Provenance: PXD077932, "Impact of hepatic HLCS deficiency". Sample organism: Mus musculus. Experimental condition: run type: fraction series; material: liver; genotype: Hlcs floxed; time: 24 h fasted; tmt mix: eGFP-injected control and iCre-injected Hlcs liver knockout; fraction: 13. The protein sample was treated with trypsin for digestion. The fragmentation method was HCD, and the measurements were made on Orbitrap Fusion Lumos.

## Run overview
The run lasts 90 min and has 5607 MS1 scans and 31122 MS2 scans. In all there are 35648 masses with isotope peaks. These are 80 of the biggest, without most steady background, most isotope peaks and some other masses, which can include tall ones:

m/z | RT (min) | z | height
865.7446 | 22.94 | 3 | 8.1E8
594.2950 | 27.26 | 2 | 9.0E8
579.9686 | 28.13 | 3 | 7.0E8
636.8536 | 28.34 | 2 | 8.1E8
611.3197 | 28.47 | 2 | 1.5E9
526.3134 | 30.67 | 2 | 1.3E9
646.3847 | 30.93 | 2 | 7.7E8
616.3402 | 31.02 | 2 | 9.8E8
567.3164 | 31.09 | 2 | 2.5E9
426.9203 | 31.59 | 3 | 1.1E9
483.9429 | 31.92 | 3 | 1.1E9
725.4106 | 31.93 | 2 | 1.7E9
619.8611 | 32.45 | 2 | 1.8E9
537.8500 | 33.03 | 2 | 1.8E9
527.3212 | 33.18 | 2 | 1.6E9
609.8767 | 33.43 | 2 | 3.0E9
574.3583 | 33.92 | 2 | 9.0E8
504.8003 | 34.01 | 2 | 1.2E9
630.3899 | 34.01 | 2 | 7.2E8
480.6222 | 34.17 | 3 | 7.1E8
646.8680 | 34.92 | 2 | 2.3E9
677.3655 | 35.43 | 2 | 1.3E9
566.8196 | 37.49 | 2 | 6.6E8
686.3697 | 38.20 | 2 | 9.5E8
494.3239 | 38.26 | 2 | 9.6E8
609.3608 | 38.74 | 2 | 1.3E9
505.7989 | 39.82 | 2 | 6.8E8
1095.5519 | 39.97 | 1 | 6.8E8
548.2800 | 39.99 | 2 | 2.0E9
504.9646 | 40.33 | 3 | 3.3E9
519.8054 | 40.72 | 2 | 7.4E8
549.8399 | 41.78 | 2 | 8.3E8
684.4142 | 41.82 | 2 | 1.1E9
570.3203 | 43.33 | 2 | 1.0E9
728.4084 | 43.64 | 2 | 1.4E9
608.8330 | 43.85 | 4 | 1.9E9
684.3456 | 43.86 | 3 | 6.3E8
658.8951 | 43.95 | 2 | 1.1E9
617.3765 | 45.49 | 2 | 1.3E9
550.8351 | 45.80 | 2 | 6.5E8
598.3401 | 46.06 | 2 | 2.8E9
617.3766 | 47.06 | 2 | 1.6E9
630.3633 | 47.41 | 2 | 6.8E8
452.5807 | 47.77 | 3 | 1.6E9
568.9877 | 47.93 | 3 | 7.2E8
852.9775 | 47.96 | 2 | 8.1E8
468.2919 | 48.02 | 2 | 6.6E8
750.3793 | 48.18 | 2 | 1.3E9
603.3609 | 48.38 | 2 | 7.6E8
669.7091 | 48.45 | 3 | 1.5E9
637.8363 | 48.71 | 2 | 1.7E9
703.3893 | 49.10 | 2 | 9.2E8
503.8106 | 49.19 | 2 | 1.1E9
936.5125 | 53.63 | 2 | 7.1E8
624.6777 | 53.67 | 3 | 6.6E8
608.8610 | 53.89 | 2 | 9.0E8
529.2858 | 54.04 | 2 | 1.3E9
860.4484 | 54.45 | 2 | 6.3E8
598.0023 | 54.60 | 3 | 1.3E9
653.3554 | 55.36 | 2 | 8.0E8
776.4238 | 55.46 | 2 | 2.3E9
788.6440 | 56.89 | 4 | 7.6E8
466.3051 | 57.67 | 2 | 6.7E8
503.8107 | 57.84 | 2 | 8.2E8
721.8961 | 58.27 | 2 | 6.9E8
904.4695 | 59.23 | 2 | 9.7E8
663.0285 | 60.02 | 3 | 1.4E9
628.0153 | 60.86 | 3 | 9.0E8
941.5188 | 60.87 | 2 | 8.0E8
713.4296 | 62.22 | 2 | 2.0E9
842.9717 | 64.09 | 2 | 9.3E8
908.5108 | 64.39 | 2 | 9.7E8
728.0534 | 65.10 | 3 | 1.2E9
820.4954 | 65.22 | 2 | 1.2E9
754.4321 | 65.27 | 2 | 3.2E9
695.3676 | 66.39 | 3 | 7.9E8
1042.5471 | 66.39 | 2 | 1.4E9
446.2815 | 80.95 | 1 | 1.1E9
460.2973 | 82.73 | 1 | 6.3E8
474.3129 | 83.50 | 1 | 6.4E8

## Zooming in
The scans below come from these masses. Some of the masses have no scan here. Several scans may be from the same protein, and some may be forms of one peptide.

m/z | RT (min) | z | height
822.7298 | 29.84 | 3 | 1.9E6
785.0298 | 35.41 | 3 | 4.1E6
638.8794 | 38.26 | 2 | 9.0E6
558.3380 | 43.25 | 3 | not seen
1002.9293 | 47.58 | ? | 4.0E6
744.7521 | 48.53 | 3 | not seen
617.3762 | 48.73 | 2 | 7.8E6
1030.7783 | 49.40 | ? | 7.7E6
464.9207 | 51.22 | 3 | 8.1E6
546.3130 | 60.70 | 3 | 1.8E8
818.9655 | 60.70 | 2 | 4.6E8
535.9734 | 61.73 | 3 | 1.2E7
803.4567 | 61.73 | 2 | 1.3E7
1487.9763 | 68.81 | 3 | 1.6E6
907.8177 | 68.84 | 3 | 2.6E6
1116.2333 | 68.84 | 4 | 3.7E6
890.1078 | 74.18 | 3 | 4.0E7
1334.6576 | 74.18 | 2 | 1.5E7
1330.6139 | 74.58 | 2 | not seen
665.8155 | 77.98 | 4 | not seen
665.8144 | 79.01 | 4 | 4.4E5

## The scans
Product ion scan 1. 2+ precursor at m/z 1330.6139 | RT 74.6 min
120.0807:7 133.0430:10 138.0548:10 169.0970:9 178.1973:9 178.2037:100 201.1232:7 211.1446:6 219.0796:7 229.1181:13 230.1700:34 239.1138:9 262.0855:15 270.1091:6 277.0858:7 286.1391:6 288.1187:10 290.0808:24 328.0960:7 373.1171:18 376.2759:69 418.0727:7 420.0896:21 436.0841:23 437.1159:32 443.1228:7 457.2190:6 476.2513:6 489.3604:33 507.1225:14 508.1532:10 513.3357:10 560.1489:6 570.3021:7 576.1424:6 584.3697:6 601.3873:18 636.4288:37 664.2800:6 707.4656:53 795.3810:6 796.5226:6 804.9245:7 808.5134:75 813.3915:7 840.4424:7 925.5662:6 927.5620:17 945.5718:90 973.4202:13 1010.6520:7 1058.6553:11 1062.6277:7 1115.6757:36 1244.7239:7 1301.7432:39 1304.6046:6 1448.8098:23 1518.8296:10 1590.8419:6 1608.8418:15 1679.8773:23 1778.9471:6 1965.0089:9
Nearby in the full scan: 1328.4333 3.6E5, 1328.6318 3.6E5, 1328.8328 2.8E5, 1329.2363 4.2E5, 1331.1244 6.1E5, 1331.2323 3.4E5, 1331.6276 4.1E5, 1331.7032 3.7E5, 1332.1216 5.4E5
Leading candidate: C[Carbamidomethyl]EM[Oxidation]ASTGEVAC[Carbamidomethyl]FGEGIHTAFLK[TMT6plex] - fairly high
Source protein: Carbamoyl-phosphate synthase [ammonia], mitochondrial (Cps1, Q8C196)
Marked peaks:
* 120.08 = imm F
* 133.04 = a1
* 201.12 = int(EV-28)
* 219.08 = int(M[Oxidation]A)
* 229.12 = int(EV)
* 230.17 = cleaved tag
* 239.11 = int(HT)
* 262.09 = a2
* 270.11 = int(TGE-18)
* 277.09 = int(EM[Oxidation])
* 286.14 = int(GEV)
* 288.12 = int(TGE)
* 290.08 = b2
* 373.12 = b3-64
* 376.28 = y1
* 437.12 = b3
* 457.22 = int(HTAF)
* 489.36 = y2
* 508.15 = b4
* 636.43 = y3
* 707.47 = y4
* 804.92 = y12^2
* 808.51 = y5
* 840.44 = y13^2
* 927.56 = y6-18
* 945.57 = y6
* 1058.66 = y7
* 1115.68 = y8
* 1244.72 = y9
* 1301.74 = y10
* 1448.81 = y11
* 1590.84 = y12-18
* 1608.84 = y12
* 1679.88 = y13
* 1778.95 = y14
* 1965.01 = y16

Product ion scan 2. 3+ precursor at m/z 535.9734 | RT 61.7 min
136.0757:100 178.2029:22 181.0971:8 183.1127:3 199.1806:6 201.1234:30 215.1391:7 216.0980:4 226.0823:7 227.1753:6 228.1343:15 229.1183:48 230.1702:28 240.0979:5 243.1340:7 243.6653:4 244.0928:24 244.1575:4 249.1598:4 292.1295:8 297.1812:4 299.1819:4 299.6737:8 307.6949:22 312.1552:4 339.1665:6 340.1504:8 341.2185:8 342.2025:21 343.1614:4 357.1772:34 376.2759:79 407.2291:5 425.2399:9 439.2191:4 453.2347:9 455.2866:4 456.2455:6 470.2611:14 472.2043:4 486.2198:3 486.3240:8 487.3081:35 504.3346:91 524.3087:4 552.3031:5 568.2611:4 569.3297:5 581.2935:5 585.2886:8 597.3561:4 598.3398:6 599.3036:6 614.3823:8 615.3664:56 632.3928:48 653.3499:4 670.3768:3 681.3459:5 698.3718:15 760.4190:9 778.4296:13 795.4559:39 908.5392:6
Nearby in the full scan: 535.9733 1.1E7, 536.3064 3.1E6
Leading candidate: VEILNELYQQK[TMT6plex] - high
Source protein: Transport and Golgi organization protein 1 homolog (Mia3, Q8BI84)
Marked peaks:
* 136.08 = imm Y
* 199.18 = int(IL-28)
* 201.12 = a2
* 215.14 = int(EI-28)
* 216.10 = int(NE-28)
* 226.08 = int(NE-18)
* 227.18 = int(IL)
* 228.13 = int(LN)
* 229.12 = b2
* 230.17 = cleaved tag
* 243.13 = int(EI)
* 244.09 = int(NE)
* 244.16 = y2-17^2
* 292.13 = int(YQ)
* 339.17 = int(LNE-18)
* 341.22 = int(ILN)
* 342.20 = b3
* 357.18 = int(LNE)
* 376.28 = y1
* 455.29 = b4
* 470.26 = int(EILN)
* 486.32 = y2-18
* 487.31 = y2-17
* 504.33 = y2
* 552.30 = b5-17
* 569.33 = b5
* 614.38 = y3-18
* 615.37 = y3-17
* 632.39 = y3
* 670.38 = a6
* 681.35 = b6-17
* 698.37 = b6
* 778.43 = y4-17
* 795.46 = y4
* 908.54 = y5

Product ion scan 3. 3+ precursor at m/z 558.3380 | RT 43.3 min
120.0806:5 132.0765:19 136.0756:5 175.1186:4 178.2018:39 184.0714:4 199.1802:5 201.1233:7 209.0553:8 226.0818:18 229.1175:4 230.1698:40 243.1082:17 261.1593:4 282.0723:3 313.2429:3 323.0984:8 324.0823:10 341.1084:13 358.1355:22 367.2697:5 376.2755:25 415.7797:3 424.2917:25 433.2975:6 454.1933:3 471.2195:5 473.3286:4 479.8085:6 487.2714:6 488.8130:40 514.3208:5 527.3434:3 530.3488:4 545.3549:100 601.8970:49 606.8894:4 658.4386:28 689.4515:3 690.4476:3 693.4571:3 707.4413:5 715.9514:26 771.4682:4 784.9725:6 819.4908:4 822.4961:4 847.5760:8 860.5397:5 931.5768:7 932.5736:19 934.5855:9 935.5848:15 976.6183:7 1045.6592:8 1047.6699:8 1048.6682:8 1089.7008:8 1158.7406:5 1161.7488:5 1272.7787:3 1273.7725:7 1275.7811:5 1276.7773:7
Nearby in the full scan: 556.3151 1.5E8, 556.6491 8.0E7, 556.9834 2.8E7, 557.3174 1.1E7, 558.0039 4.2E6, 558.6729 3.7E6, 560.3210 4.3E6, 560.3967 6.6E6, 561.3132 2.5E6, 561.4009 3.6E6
Leading candidate: NQDLILENK[TMT6plex]K[TMT6plex] - high
Source protein: Transport and Golgi organization protein 1 homolog (Mia3, Q8BI84)
Marked peaks:
* 201.12 = int(DL-28)
* 226.08 = b2-17
* 229.12 = int(DL)
* 230.17 = cleaved tag
* 243.11 = b2
* 341.11 = b3-17
* 358.14 = b3
* 367.27 = y2^2
* 376.28 = y1
* 415.78 = y3-17^2
* 424.29 = y3^2
* 454.19 = b4-17
* 471.22 = b4
* 479.81 = y4-18^2
* 488.81 = y4^2
* 545.35 = y5^2
* 601.90 = y6^2
* 658.44 = y7^2
* 707.44 = y8-17^2
* 715.95 = y8^2
* 771.47 = y9-17^2
* 847.58 = y3
* 976.62 = y4
* 1089.70 = y5

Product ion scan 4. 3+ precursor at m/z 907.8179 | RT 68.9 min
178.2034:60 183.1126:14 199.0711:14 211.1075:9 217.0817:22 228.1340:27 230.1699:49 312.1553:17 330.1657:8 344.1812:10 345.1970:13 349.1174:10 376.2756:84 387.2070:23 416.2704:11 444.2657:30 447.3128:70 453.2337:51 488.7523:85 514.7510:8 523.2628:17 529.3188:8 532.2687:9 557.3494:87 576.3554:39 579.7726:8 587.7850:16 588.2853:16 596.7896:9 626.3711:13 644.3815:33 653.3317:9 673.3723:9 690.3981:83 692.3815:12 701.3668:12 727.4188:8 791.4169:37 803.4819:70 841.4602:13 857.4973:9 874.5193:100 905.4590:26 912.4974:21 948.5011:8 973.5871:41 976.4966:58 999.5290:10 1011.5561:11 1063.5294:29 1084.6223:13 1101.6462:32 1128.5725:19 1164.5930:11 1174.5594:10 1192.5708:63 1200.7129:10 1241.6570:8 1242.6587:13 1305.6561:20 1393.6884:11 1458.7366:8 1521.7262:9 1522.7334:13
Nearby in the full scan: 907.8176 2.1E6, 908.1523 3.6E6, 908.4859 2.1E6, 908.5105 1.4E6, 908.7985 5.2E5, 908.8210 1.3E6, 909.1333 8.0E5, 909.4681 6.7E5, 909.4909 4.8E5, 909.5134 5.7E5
Leading candidate: [TMT6plex]-DVISM[Oxidation]NASELSEVQVALNEAK[TMT6plex] - high
Source protein: Transport and Golgi organization protein 1 homolog (Mia3, Q8BI84)
Marked peaks:
* 199.07 = int(SE-18)
* 217.08 = int(SE)
* 228.13 = int(VQ)
* 230.17 = cleaved tag
* 312.16 = int(SEL-18)
* 330.17 = int(SEL)
* 345.20 = b1
* 349.12 = int(SM[Oxidation]N)
* 376.28 = y1
* 416.27 = a2
* 444.27 = b2
* 447.31 = y2
* 557.35 = b3
* 576.36 = y3
* 626.37 = b4-18
* 644.38 = b4
* 673.37 = y4-17
* 690.40 = y4
* 727.42 = b5-64
* 791.42 = b5
* 803.48 = y5
* 841.46 = b6-64
* 857.50 = y6-17
* 874.52 = y6
* 905.46 = b6
* 912.50 = b7-64
* 948.50 = a7
* 973.59 = y7
* 976.50 = b7
* 999.53 = b8-64
* 1063.53 = b8
* 1084.62 = y8-17
* 1101.65 = y8
* 1128.57 = b9-64
* 1174.56 = b9-18
* 1192.57 = b9
* 1200.71 = y9
* 1241.66 = b10-64
* 1305.66 = b10
* 1521.73 = b12
* 1522.73 = b12 isotope
Likely co-fragmented peptide: [TMT6plex]-EGLYITEEIYK[TMT6plex], 2+, precursor 908.51. Ions: b3 529.32, b4 692.38, y6 1011.56, b8 1164.59

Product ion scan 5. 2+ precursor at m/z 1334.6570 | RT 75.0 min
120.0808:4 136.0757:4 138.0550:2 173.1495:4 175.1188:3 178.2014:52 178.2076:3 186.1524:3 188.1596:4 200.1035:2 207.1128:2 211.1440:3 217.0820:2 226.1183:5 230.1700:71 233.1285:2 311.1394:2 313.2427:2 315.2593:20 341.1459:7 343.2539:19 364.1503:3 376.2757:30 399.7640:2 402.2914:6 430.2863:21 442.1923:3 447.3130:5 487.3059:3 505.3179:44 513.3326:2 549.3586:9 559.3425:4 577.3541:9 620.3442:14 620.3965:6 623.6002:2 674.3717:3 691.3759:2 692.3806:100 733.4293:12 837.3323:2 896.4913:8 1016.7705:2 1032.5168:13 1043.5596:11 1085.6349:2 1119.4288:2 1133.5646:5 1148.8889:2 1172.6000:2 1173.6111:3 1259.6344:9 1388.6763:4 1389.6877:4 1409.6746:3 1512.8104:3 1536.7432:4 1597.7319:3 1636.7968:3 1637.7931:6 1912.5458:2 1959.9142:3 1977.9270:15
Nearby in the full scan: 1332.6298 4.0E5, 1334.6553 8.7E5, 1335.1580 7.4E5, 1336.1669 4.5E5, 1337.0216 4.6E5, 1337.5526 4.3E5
Leading candidate: [TMT6plex]-ISFDPQDTFESEFYLDEK[TMT6plex] - high
Source protein: Serine (or cysteine) peptidase inhibitor, clade A, member 3K (Serpina3k, A0A0R4J0I1) (or a close relative)
Marked peaks:
* 120.08 = imm F
* 136.08 = imm Y
* 217.08 = int(DT)
* 226.12 = int(PQ)
* 230.17 = cleaved tag
* 311.14 = int(FY)
* 315.26 = a1
* 341.15 = int(DPQ)
* 343.25 = b1
* 364.15 = int(DTF)
* 376.28 = y1
* 402.29 = a2
* 430.29 = b2
* 442.19 = int(PQDT)
* 487.31 = y2-18
* 505.32 = y2
* 549.36 = a3
* 559.34 = b3-18
* 577.35 = b3
* 620.34 = y3
* 674.37 = b4-18
* 692.38 = b4
* 733.43 = y4
* 896.49 = y5
* 1032.52 = b7
* 1043.56 = y6
* 1133.56 = b8
* 1172.60 = y7
* 1173.61 = y7 isotope
* 1259.63 = y8
* 1388.68 = y9
* 1389.69 = y9 isotope
* 1409.67 = b10
* 1636.80 = y11
* 1637.79 = y11 isotope
* 1959.91 = y14-17

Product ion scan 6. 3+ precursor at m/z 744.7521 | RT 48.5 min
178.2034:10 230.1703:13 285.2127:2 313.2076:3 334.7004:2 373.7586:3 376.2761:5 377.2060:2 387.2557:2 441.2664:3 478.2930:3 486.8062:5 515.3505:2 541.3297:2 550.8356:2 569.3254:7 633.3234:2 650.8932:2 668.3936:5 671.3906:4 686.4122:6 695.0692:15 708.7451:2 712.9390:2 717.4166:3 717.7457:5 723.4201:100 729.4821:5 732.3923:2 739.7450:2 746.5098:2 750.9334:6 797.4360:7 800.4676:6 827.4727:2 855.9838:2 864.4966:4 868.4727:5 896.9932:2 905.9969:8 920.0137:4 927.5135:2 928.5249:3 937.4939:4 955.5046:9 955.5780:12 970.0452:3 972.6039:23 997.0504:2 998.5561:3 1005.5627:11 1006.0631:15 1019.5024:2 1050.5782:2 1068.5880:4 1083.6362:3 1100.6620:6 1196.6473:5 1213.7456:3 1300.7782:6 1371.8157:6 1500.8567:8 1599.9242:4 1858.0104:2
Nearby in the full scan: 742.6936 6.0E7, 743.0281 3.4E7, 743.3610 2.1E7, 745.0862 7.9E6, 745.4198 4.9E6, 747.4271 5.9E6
Leading candidate: [TMT6plex]-M[Oxidation]QQVEASLQPETLRK[TMT6plex] - high
Source protein: Serine (or cysteine) peptidase inhibitor, clade A, member 3K (Serpina3k, A0A0R4J0I1) (or a close relative)
Marked peaks:
* 230.17 = cleaved tag
* 373.76 = y4^2
* 376.28 = y1
* 377.21 = b1
* 441.27 = b2-64
* 478.29 = y6-17^2
* 486.81 = y6^2
* 515.35 = y2-17
* 550.84 = y7^2
* 569.33 = b3-64
* 633.32 = b3
* 650.89 = y9^2
* 668.39 = b4-64
* 686.41 = y10^2
* 723.42 = parent-64^3
* 729.48 = y4-17
* 732.39 = b4
* 746.51 = y4
* 750.93 = y11^2
* 797.44 = b5-64
* 800.47 = y12^2
* 855.98 = y13-17^2
* 864.50 = y13^2
* 868.47 = b6-64
* 920.01 = y14-17^2
* 928.52 = y14^2
* 955.50 = b7-64
* 955.58 = y6-17
* 972.60 = y6
* 1019.50 = b7
* 1068.59 = b8-64
* 1083.64 = y7-17
* 1100.66 = y7
* 1196.65 = b9-64
* 1213.75 = y8
* 1300.78 = y9
* 1371.82 = y10
* 1500.86 = y11
* 1599.92 = y12

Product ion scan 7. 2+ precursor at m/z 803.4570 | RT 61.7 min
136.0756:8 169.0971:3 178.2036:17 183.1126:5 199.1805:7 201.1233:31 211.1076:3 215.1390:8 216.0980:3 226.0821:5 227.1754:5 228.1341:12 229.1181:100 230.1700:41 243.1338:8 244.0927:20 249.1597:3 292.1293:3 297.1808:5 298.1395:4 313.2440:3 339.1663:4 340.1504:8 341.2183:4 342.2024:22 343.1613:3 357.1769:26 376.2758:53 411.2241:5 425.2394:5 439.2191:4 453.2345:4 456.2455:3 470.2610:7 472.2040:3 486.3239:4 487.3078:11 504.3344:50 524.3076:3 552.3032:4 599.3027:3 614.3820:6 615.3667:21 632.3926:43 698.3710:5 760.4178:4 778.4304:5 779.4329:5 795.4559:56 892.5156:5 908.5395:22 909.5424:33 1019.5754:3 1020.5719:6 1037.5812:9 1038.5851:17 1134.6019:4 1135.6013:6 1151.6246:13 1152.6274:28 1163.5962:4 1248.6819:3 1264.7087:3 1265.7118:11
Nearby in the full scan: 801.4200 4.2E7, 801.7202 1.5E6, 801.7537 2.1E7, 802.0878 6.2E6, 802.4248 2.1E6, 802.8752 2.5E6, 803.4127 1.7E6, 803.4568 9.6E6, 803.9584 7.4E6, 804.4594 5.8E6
The same neutral mass as scan 2, in a different charge state and at about the same time. Recurring here: that scan's b2, b3, b6, y1, y2, y3, y4 and y5.
Leading candidate: VEILNELYQQK[TMT6plex] - high
Source protein: Transport and Golgi organization protein 1 homolog (Mia3, Q8BI84)
Marked peaks:
* 136.08 = imm Y
* 199.18 = int(IL-28)
* 201.12 = a2
* 211.11 = b2-18
* 215.14 = int(EI-28)
* 216.10 = int(NE-28)
* 226.08 = int(NE-18)
* 227.18 = int(IL)
* 228.13 = int(LN)
* 229.12 = b2
* 230.17 = cleaved tag
* 243.13 = int(EI)
* 244.09 = int(NE)
* 292.13 = int(YQ)
* 339.17 = int(LNE-18)
* 341.22 = int(ILN)
* 342.20 = b3
* 357.18 = int(LNE)
* 376.28 = y1
* 470.26 = int(EILN)
* 486.32 = y2-18
* 487.31 = y2-17
* 504.33 = y2
* 552.30 = b5-17
* 614.38 = y3-18
* 615.37 = y3-17
* 632.39 = y3
* 698.37 = b6
* 778.43 = y4-17
* 795.46 = y4
* 908.54 = y5
* 1019.58 = y6-18
* 1037.58 = y6
* 1134.60 = y7-17
* 1151.62 = y7
* 1264.71 = y8

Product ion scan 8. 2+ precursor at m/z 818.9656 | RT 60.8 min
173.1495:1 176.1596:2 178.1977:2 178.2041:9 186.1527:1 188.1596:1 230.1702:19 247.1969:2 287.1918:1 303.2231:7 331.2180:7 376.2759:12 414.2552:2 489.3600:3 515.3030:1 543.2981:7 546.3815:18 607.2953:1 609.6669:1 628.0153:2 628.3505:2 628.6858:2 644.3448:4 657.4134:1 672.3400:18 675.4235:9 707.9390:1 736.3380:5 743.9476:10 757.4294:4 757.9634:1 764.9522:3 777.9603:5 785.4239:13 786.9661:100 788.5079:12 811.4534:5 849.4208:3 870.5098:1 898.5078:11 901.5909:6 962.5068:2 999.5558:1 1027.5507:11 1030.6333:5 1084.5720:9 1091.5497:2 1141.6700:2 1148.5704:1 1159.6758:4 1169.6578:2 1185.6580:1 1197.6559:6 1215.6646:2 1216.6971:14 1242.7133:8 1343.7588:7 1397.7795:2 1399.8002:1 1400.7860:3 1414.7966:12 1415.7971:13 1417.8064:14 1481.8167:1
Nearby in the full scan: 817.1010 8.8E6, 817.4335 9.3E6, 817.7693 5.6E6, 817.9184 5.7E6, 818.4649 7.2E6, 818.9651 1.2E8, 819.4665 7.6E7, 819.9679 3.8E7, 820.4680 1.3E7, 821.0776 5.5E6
Leading candidate: [TMT6plex]-TM[Oxidation]EEILEGLK[TMT6plex] - high
Source protein: Serine (or cysteine) peptidase inhibitor, clade A, member 3K (Serpina3k, A0A0R4J0I1)
Marked peaks:
* 230.17 = cleaved tag
* 303.22 = a1
* 331.22 = b1
* 376.28 = y1
* 414.26 = b2-64
* 489.36 = y2
* 543.30 = b3-64
* 546.38 = y3
* 607.30 = b3
* 657.41 = y4-18
* 672.34 = b4-64
* 675.42 = y4
* 736.34 = b4
* 785.42 = b5-64
* 786.97 = parent-64^2
* 788.51 = y5
* 849.42 = b5
* 898.51 = b6-64
* 901.59 = y6
* 962.51 = b6
* 1027.55 = b7-64
* 1030.63 = y7
* 1084.57 = b8-64
* 1091.55 = b7
* 1141.67 = y8-18
* 1148.57 = b8
* 1159.68 = y8
* 1197.66 = b9-64
* 1242.71 = y9-64

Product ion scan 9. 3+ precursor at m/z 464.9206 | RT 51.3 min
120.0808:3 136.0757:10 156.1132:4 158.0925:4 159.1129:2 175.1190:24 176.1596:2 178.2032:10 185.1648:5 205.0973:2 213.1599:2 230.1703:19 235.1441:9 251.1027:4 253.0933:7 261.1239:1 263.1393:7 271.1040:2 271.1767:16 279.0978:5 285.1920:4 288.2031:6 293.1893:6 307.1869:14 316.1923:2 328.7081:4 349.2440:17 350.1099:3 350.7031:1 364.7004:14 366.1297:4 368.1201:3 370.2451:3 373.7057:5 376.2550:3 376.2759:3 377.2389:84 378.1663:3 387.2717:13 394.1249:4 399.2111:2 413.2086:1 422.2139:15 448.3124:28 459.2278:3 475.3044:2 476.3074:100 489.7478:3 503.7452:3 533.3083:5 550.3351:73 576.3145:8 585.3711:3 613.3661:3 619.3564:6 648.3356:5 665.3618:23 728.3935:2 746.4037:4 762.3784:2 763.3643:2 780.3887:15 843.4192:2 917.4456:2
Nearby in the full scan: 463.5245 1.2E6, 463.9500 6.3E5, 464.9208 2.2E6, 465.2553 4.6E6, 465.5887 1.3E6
Leading candidate: [TMT6plex]-FVHDN[Deamidated]YVIR - high
Source protein: Carbamoyl-phosphate synthase [ammonia], mitochondrial (Cps1, Q8C196)
Marked peaks:
* 120.08 = imm F
* 136.08 = imm Y
* 158.09 = y1-17
* 175.12 = y1
* 185.16 = int(VI-28)
* 213.16 = int(VI)
* 230.17 = cleaved tag
* 235.14 = int(YV-28)
* 251.10 = int(N[Deamidated]Y-28)
* 253.09 = int(HD)
* 263.14 = int(YV)
* 271.18 = y2-17
* 279.10 = int(N[Deamidated]Y)
* 288.20 = y2
* 307.19 = b3^2
* 349.24 = a1
* 364.70 = b4^2
* 368.12 = int(HDN[Deamidated])
* 370.25 = y3-17
* 377.24 = b1
* 378.17 = int(N[Deamidated]YV)
* 387.27 = y3
* 394.12 = int(DN[Deamidated]Y)
* 413.21 = b5-18^2
* 422.21 = b5^2
* 448.31 = a2
* 459.23 = y7^2
* 476.31 = b2
* 503.75 = b6^2
* 533.31 = y4-17
* 550.34 = y4
* 585.37 = a3
* 613.37 = b3
* 648.34 = y5-17
* 665.36 = y5
* 728.39 = b4
* 762.38 = y6-18
* 763.36 = y6-17
* 780.39 = y6
* 843.42 = b5
* 917.45 = y7

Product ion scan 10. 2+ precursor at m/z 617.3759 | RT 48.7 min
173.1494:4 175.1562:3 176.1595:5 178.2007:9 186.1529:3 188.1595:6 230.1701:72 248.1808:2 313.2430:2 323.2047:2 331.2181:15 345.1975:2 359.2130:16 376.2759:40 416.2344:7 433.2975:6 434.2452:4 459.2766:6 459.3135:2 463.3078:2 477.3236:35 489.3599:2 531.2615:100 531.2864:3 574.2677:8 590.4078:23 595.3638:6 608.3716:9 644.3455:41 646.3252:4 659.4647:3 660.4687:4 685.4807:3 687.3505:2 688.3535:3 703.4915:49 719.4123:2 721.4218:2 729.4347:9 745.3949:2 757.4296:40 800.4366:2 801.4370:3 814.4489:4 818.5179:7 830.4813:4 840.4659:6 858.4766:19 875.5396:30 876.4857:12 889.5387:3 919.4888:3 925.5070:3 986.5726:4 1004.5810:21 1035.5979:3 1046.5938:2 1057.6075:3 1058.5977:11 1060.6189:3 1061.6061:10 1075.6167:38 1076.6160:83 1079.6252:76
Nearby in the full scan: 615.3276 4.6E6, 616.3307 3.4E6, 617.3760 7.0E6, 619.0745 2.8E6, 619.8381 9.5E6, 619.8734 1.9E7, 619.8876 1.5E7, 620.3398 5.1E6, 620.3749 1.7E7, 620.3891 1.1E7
Leading candidate: [TMT6plex]-EGDLLTK[TMT6plex] - high
Source protein: Cytoplasmic FMR1-interacting protein 1 (Cyfip1, Q7TMB8) (or a close relative)
Marked peaks:
* 230.17 = cleaved tag
* 331.22 = a1
* 359.21 = b1
* 376.28 = y1
* 416.23 = b2
* 459.31 = y2-18
* 477.32 = y2
* 531.26 = b3
* 590.41 = y3
* 608.37 = parent-18^2
* 644.35 = b4
* 685.48 = y4-18
* 703.49 = y4
* 729.43 = a5
* 757.43 = b5
* 818.52 = y5
* 830.48 = a6
* 840.47 = b6-18
* 858.48 = b6
* 875.54 = y6

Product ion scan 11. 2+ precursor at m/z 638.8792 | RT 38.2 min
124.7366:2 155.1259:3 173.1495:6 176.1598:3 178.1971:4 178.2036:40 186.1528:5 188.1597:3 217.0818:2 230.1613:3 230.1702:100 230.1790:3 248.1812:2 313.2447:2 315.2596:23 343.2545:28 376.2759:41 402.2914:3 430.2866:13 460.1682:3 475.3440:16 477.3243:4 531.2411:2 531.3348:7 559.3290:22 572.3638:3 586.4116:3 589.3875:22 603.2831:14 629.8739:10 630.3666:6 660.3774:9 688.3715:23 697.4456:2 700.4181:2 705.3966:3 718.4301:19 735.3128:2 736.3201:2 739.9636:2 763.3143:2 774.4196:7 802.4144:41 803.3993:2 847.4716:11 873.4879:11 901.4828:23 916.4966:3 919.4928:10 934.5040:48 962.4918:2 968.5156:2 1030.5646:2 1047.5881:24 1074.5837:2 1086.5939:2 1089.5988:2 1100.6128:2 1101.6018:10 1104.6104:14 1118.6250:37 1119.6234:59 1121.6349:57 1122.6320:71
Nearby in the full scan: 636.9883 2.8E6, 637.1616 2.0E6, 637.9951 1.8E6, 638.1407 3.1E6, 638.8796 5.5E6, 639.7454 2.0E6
Leading candidate: [TMT6plex]-LSEENVK[TMT6plex] - high
Source protein: Transport and Golgi organization protein 1 homolog (Mia3, Q8BI84)
Marked peaks:
* 230.17 = cleaved tag
* 315.26 = a1
* 343.25 = b1
* 376.28 = y1
* 402.29 = a2
* 430.29 = b2
* 460.17 = int(SEEN)
* 475.34 = y2
* 531.33 = a3
* 559.33 = b3
* 572.36 = y3-17
* 589.39 = y3
* 629.87 = parent-18^2
* 630.37 = parent-17^2
* 660.38 = a4
* 688.37 = b4
* 700.42 = y4-18
* 718.43 = y4
* 774.42 = a5
* 802.41 = b5
* 847.47 = y5
* 873.49 = a6
* 901.48 = b6
* 916.50 = y6-18
* 934.50 = y6

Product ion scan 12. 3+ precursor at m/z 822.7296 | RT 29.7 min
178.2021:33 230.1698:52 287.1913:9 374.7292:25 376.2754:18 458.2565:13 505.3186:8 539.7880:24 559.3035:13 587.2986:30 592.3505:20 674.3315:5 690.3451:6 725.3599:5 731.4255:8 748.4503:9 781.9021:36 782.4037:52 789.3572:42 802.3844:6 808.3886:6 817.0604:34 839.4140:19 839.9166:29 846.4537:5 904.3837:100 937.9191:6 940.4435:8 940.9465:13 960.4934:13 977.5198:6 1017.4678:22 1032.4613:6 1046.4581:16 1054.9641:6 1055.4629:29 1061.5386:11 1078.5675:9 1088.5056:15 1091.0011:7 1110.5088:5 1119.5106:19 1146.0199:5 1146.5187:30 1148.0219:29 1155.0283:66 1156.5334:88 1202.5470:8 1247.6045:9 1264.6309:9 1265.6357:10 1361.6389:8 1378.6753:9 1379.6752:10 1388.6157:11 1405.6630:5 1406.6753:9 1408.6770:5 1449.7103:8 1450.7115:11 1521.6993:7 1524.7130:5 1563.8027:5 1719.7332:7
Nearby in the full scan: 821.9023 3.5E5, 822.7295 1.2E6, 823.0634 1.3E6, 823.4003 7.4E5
Leading candidate: [TMT6plex]-GGNESDDLANGETGGDRSEK[TMT6plex] - high
Source protein: Transport and Golgi organization protein 1 homolog (Mia3, Q8BI84)
Marked peaks:
* 230.17 = cleaved tag
* 287.19 = b1
* 374.73 = y4^2
* 376.28 = y1
* 458.26 = b3
* 505.32 = y2
* 539.79 = y8^2
* 559.30 = a4
* 587.30 = b4
* 592.35 = y3
* 674.33 = b5
* 725.36 = y12^2
* 731.43 = y4-17
* 748.45 = y4
* 781.90 = y13^2
* 782.40 = y13^2 isotope
* 789.36 = b6
* 817.06 = parent-17^3
* 839.41 = y14^2
* 839.92 = y14^2 isotope
* 846.45 = y5-17
* 904.38 = b7
* 937.92 = b17^2
* 940.44 = y16^2
* 940.95 = y16^2 isotope
* 960.49 = y7-17
* 977.52 = y7
* 1017.47 = b8
* 1061.54 = y8-17
* 1078.57 = y8
* 1088.51 = b9
* 1202.55 = b10
* 1247.60 = y10-17
* 1264.63 = y10
* 1265.64 = y10 isotope
* 1361.64 = y11-17
* 1378.68 = y11
* 1379.68 = y11 isotope
* 1388.62 = b12
* 1449.71 = y12
* 1450.71 = y12 isotope

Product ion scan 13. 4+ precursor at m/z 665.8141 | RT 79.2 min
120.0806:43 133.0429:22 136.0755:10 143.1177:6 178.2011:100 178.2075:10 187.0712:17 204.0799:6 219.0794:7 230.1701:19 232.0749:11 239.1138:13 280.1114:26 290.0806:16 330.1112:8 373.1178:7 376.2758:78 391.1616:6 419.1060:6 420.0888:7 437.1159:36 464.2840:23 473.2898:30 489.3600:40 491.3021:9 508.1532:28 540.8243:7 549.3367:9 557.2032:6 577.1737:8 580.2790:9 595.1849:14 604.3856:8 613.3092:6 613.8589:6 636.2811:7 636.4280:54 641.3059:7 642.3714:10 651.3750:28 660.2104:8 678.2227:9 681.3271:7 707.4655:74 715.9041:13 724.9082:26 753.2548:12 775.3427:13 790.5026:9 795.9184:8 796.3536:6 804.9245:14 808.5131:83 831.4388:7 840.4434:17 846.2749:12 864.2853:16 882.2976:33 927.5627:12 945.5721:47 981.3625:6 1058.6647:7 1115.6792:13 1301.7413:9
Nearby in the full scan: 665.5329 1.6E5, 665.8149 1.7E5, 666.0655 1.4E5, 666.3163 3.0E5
Same neutral mass as scan 1, in a different charge state, but 5 min later. Shared peaks include scan 1's y4, y5, y6, y7, y8, y10, y12^2 and y13^2.
Leading candidate: C[Carbamidomethyl]EM[Oxidation]ASTGEVAC[Carbamidomethyl]FGEGIHTAFLK[TMT6plex] - high
Source protein: Carbamoyl-phosphate synthase [ammonia], mitochondrial (Cps1, Q8C196)
Marked peaks:
* 120.08 = imm F
* 133.04 = a1
* 187.07 = int(GE)
* 204.08 = int(AC[Carbamidomethyl]-28)
* 219.08 = int(M[Oxidation]A)
* 230.17 = cleaved tag
* 232.07 = int(AC[Carbamidomethyl])
* 239.11 = int(HT)
* 290.08 = b2
* 373.12 = b3-64
* 376.28 = y1
* 391.16 = int(FGEG)
* 419.11 = b3-18
* 437.12 = b3
* 464.28 = y6-18^2
* 473.29 = y6^2
* 489.36 = y2
* 508.15 = b4
* 549.34 = y8-18^2
* 577.17 = b5-18
* 595.18 = b5
* 613.86 = y9-18^2
* 636.43 = y3
* 642.37 = y10-18^2
* 651.38 = y10^2
* 678.22 = b6-18
* 707.47 = y4
* 715.90 = y11-18^2
* 724.91 = y11^2
* 753.25 = b7
* 790.50 = y5-18
* 795.92 = y12-18^2
* 804.92 = y12^2
* 808.51 = y5
* 831.44 = y13-18^2
* 840.44 = y13^2
* 864.29 = b8-18
* 882.30 = b8
* 927.56 = y6-18
* 945.57 = y6
* 981.36 = b9
* 1058.66 = y7
* 1115.68 = y8
* 1301.74 = y10

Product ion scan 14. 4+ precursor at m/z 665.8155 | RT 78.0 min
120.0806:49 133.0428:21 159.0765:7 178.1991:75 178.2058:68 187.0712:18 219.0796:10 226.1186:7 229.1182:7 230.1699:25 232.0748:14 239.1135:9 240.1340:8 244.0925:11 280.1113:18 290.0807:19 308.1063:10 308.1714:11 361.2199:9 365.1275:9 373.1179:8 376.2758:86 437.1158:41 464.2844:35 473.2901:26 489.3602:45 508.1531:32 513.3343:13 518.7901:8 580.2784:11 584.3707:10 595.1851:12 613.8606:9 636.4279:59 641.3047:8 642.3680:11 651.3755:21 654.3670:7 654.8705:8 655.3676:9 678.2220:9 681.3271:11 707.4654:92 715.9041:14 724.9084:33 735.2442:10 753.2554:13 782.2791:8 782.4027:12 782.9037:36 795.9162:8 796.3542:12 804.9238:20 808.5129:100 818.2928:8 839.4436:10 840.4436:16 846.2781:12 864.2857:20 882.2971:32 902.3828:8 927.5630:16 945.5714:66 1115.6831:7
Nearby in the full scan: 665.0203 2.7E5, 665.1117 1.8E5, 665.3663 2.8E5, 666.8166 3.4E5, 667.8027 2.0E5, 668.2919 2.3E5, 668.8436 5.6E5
The same precursor as scan 13. Shared peaks include that scan's y5, y6, y6^2, y8, y10^2, y11^2, y12^2 and y13^2.
Leading candidate: C[Carbamidomethyl]EM[Oxidation]ASTGEVAC[Carbamidomethyl]FGEGIHTAFLK[TMT6plex] - high
Source protein: Carbamoyl-phosphate synthase [ammonia], mitochondrial (Cps1, Q8C196)
Marked peaks:
* 120.08 = imm F
* 133.04 = a1
* 159.08 = int(AS)
* 187.07 = int(GE)
* 219.08 = int(M[Oxidation]A)
* 229.12 = int(EV)
* 230.17 = cleaved tag
* 232.07 = int(AC[Carbamidomethyl])
* 239.11 = int(HT)
* 244.09 = int(GEG)
* 280.11 = int(C[Carbamidomethyl]F-28)
* 290.08 = b2
* 308.11 = int(C[Carbamidomethyl]F)
* 308.17 = int(GIH)
* 365.13 = int(C[Carbamidomethyl]FG)
* 373.12 = b3-64
* 376.28 = y1
* 437.12 = b3
* 464.28 = y6-18^2
* 473.29 = y6^2
* 489.36 = y2
* 508.15 = b4
* 595.19 = b5
* 613.86 = y9-18^2
* 636.43 = y3
* 642.37 = y10-18^2
* 651.38 = y10^2
* 678.22 = b6-18
* 707.47 = y4
* 715.90 = y11-18^2
* 724.91 = y11^2
* 735.24 = b7-18
* 753.26 = b7
* 795.92 = y12-18^2
* 804.92 = y12^2
* 808.51 = y5
* 818.29 = b8-64
* 840.44 = y13^2
* 864.29 = b8-18
* 882.30 = b8
* 927.56 = y6-18
* 945.57 = y6
* 1115.68 = y8

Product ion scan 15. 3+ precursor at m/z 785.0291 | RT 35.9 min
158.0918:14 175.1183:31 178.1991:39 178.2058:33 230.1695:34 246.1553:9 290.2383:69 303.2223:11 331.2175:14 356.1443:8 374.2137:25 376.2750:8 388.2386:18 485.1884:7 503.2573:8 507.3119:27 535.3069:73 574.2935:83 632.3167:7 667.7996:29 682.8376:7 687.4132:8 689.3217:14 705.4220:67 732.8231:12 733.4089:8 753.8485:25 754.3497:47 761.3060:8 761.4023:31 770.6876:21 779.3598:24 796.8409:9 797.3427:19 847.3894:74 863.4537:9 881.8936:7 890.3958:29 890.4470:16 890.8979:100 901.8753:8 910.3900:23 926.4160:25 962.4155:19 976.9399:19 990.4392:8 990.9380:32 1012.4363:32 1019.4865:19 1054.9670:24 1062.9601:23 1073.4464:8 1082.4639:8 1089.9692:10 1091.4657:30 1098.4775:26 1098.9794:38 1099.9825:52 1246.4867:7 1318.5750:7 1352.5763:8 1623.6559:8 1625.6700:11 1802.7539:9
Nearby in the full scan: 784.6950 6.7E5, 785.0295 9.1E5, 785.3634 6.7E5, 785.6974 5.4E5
Leading candidate: [TMT6plex]-TGFPEEESREDGTDAEQAR - high
Source protein: Transport and Golgi organization protein 1 homolog (Mia3, Q8BI84)
Marked peaks:
* 158.09 = y1-17
* 175.12 = y1
* 230.17 = cleaved tag
* 246.16 = y2
* 303.22 = a1
* 331.22 = b1
* 356.14 = int(PEE)
* 374.21 = y3
* 388.24 = b2
* 485.19 = int(PEEE)
* 503.26 = y4
* 507.31 = a3
* 535.31 = b3
* 574.29 = y5
* 667.80 = y12^2
* 689.32 = y6
* 733.41 = a5
* 753.85 = b11^2
* 761.40 = b5
* 779.36 = parent-17^3
* 796.84 = y14^2
* 847.39 = y8
* 890.40 = b14^2
* 890.45 = b6
* 962.42 = y9
* 990.44 = b16^2
* 1019.49 = b7
* 1073.45 = y10-18
* 1091.47 = y10

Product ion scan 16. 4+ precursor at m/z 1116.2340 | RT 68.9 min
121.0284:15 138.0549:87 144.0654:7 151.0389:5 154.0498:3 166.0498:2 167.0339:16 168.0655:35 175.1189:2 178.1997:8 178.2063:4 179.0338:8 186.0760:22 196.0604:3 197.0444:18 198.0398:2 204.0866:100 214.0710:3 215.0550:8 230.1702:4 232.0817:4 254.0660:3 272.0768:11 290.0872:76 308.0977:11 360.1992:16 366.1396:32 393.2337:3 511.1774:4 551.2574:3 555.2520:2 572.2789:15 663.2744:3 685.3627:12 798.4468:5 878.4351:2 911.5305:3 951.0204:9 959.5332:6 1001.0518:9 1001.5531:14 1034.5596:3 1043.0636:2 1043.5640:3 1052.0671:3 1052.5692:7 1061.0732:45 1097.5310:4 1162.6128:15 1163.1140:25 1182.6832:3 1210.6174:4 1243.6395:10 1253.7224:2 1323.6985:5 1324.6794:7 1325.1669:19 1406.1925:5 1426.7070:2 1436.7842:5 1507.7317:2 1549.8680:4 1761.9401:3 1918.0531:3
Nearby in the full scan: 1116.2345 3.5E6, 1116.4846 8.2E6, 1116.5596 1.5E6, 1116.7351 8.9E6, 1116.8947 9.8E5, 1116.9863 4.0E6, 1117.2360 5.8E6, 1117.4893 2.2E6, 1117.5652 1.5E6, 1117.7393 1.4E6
Leading candidate: [TMT6plex]-YTGN[Glycan:HexNAc4Hex5NeuGc3]ASALLILPDQGR - fairly high
Source protein: Serine (or cysteine) peptidase inhibitor, clade A, member 3K (Serpina3k, A0A0R4J0I1)
Marked peaks:
* 138.05 = HexNAc fragment oxonium
* 144.07 = HexNAc fragment oxonium
* 168.07 = HexNAc-2H2O oxonium
* 175.12 = y1
* 186.08 = HexNAc-H2O oxonium
* 204.09 = HexNAc oxonium
* 230.17 = cleaved tag
* 290.09 = NeuGc-H2O oxonium
* 308.10 = NeuGc oxonium
* 360.20 = y3
* 366.14 = HexHexNAc oxonium
* 393.23 = b1
* 555.25 = y5-17
* 572.28 = y5
* 685.36 = y6
* 798.45 = y7
* 911.53 = y8
* 959.53 = Y0^2
* 1061.07 = Y1^2
* 1162.61 = Y2^2
* 1163.11 = Y2^2 isotope
* 1182.68 = y11
* 1243.64 = Y3^2
* 1253.72 = y12
* 1918.05 = Y0

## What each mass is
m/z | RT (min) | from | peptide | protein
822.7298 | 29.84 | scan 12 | [TMT6plex]-GGNESDDLANGETGGDRSEK[TMT6plex] | Mia3
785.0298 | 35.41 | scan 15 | [TMT6plex]-TGFPEEESREDGTDAEQAR | Mia3
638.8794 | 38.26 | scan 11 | [TMT6plex]-LSEENVK[TMT6plex] | Mia3
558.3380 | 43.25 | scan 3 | NQDLILENK[TMT6plex]K[TMT6plex] | Mia3
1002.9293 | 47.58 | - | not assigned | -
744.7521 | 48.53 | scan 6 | [TMT6plex]-M[Oxidation]QQVEASLQPETLRK[TMT6plex] | Serpina3k (or a close relative)
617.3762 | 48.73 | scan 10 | [TMT6plex]-EGDLLTK[TMT6plex] | Cyfip1 (or a close relative)
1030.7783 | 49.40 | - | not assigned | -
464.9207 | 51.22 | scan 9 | [TMT6plex]-FVHDN[Deamidated]YVIR | Cps1
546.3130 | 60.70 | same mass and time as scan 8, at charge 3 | [TMT6plex]-TM[Oxidation]EEILEGLK[TMT6plex] | Serpina3k
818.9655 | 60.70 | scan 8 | [TMT6plex]-TM[Oxidation]EEILEGLK[TMT6plex] | Serpina3k
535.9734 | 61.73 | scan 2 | VEILNELYQQK[TMT6plex] | Mia3
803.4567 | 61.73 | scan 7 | VEILNELYQQK[TMT6plex] | Mia3
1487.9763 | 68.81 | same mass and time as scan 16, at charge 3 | [TMT6plex]-YTGN[Glycan:HexNAc4Hex5NeuGc3]ASALLILPDQGR | Serpina3k
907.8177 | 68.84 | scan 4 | [TMT6plex]-DVISM[Oxidation]NASELSEVQVALNEAK[TMT6plex] | Mia3
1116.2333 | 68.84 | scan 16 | [TMT6plex]-YTGN[Glycan:HexNAc4Hex5NeuGc3]ASALLILPDQGR | Serpina3k
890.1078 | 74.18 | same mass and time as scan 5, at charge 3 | [TMT6plex]-ISFDPQDTFESEFYLDEK[TMT6plex] | Serpina3k (or a close relative)
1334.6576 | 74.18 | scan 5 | [TMT6plex]-ISFDPQDTFESEFYLDEK[TMT6plex] | Serpina3k (or a close relative)
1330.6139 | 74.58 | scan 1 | C[Carbamidomethyl]EM[Oxidation]ASTGEVAC[Carbamidomethyl]FGEGIHTAFLK[TMT6plex] | Cps1
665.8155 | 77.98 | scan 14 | C[Carbamidomethyl]EM[Oxidation]ASTGEVAC[Carbamidomethyl]FGEGIHTAFLK[TMT6plex] | Cps1
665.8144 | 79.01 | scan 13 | C[Carbamidomethyl]EM[Oxidation]ASTGEVAC[Carbamidomethyl]FGEGIHTAFLK[TMT6plex] | Cps1

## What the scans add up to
- Scans 1, 9, 13 and 14: 2 peptides of Carbamoyl-phosphate synthase [ammonia], mitochondrial (Cps1, Q8C196). These scans cover residues 1327-1348 and 1445-1453 of its 1500 residues.
- Scans 2, 3, 4, 7, 11, 12 and 15: 6 peptides of Transport and Golgi organization protein 1 homolog (Mia3, Q8BI84). These scans cover residues 652-670, 1327-1336, 1343-1370, 1454-1473 and 1547-1557 of its 1930 residues.
- Scans 5, 6, 8 and 16: 4 peptides of Serine (or cysteine) peptidase inhibitor, clade A, member 3K (Serpina3k, A0A0R4J0I1). These scans cover residues 94-103, 218-235 and 267-297 of its 418 residues. 2 of the peptides could also come from a close relative.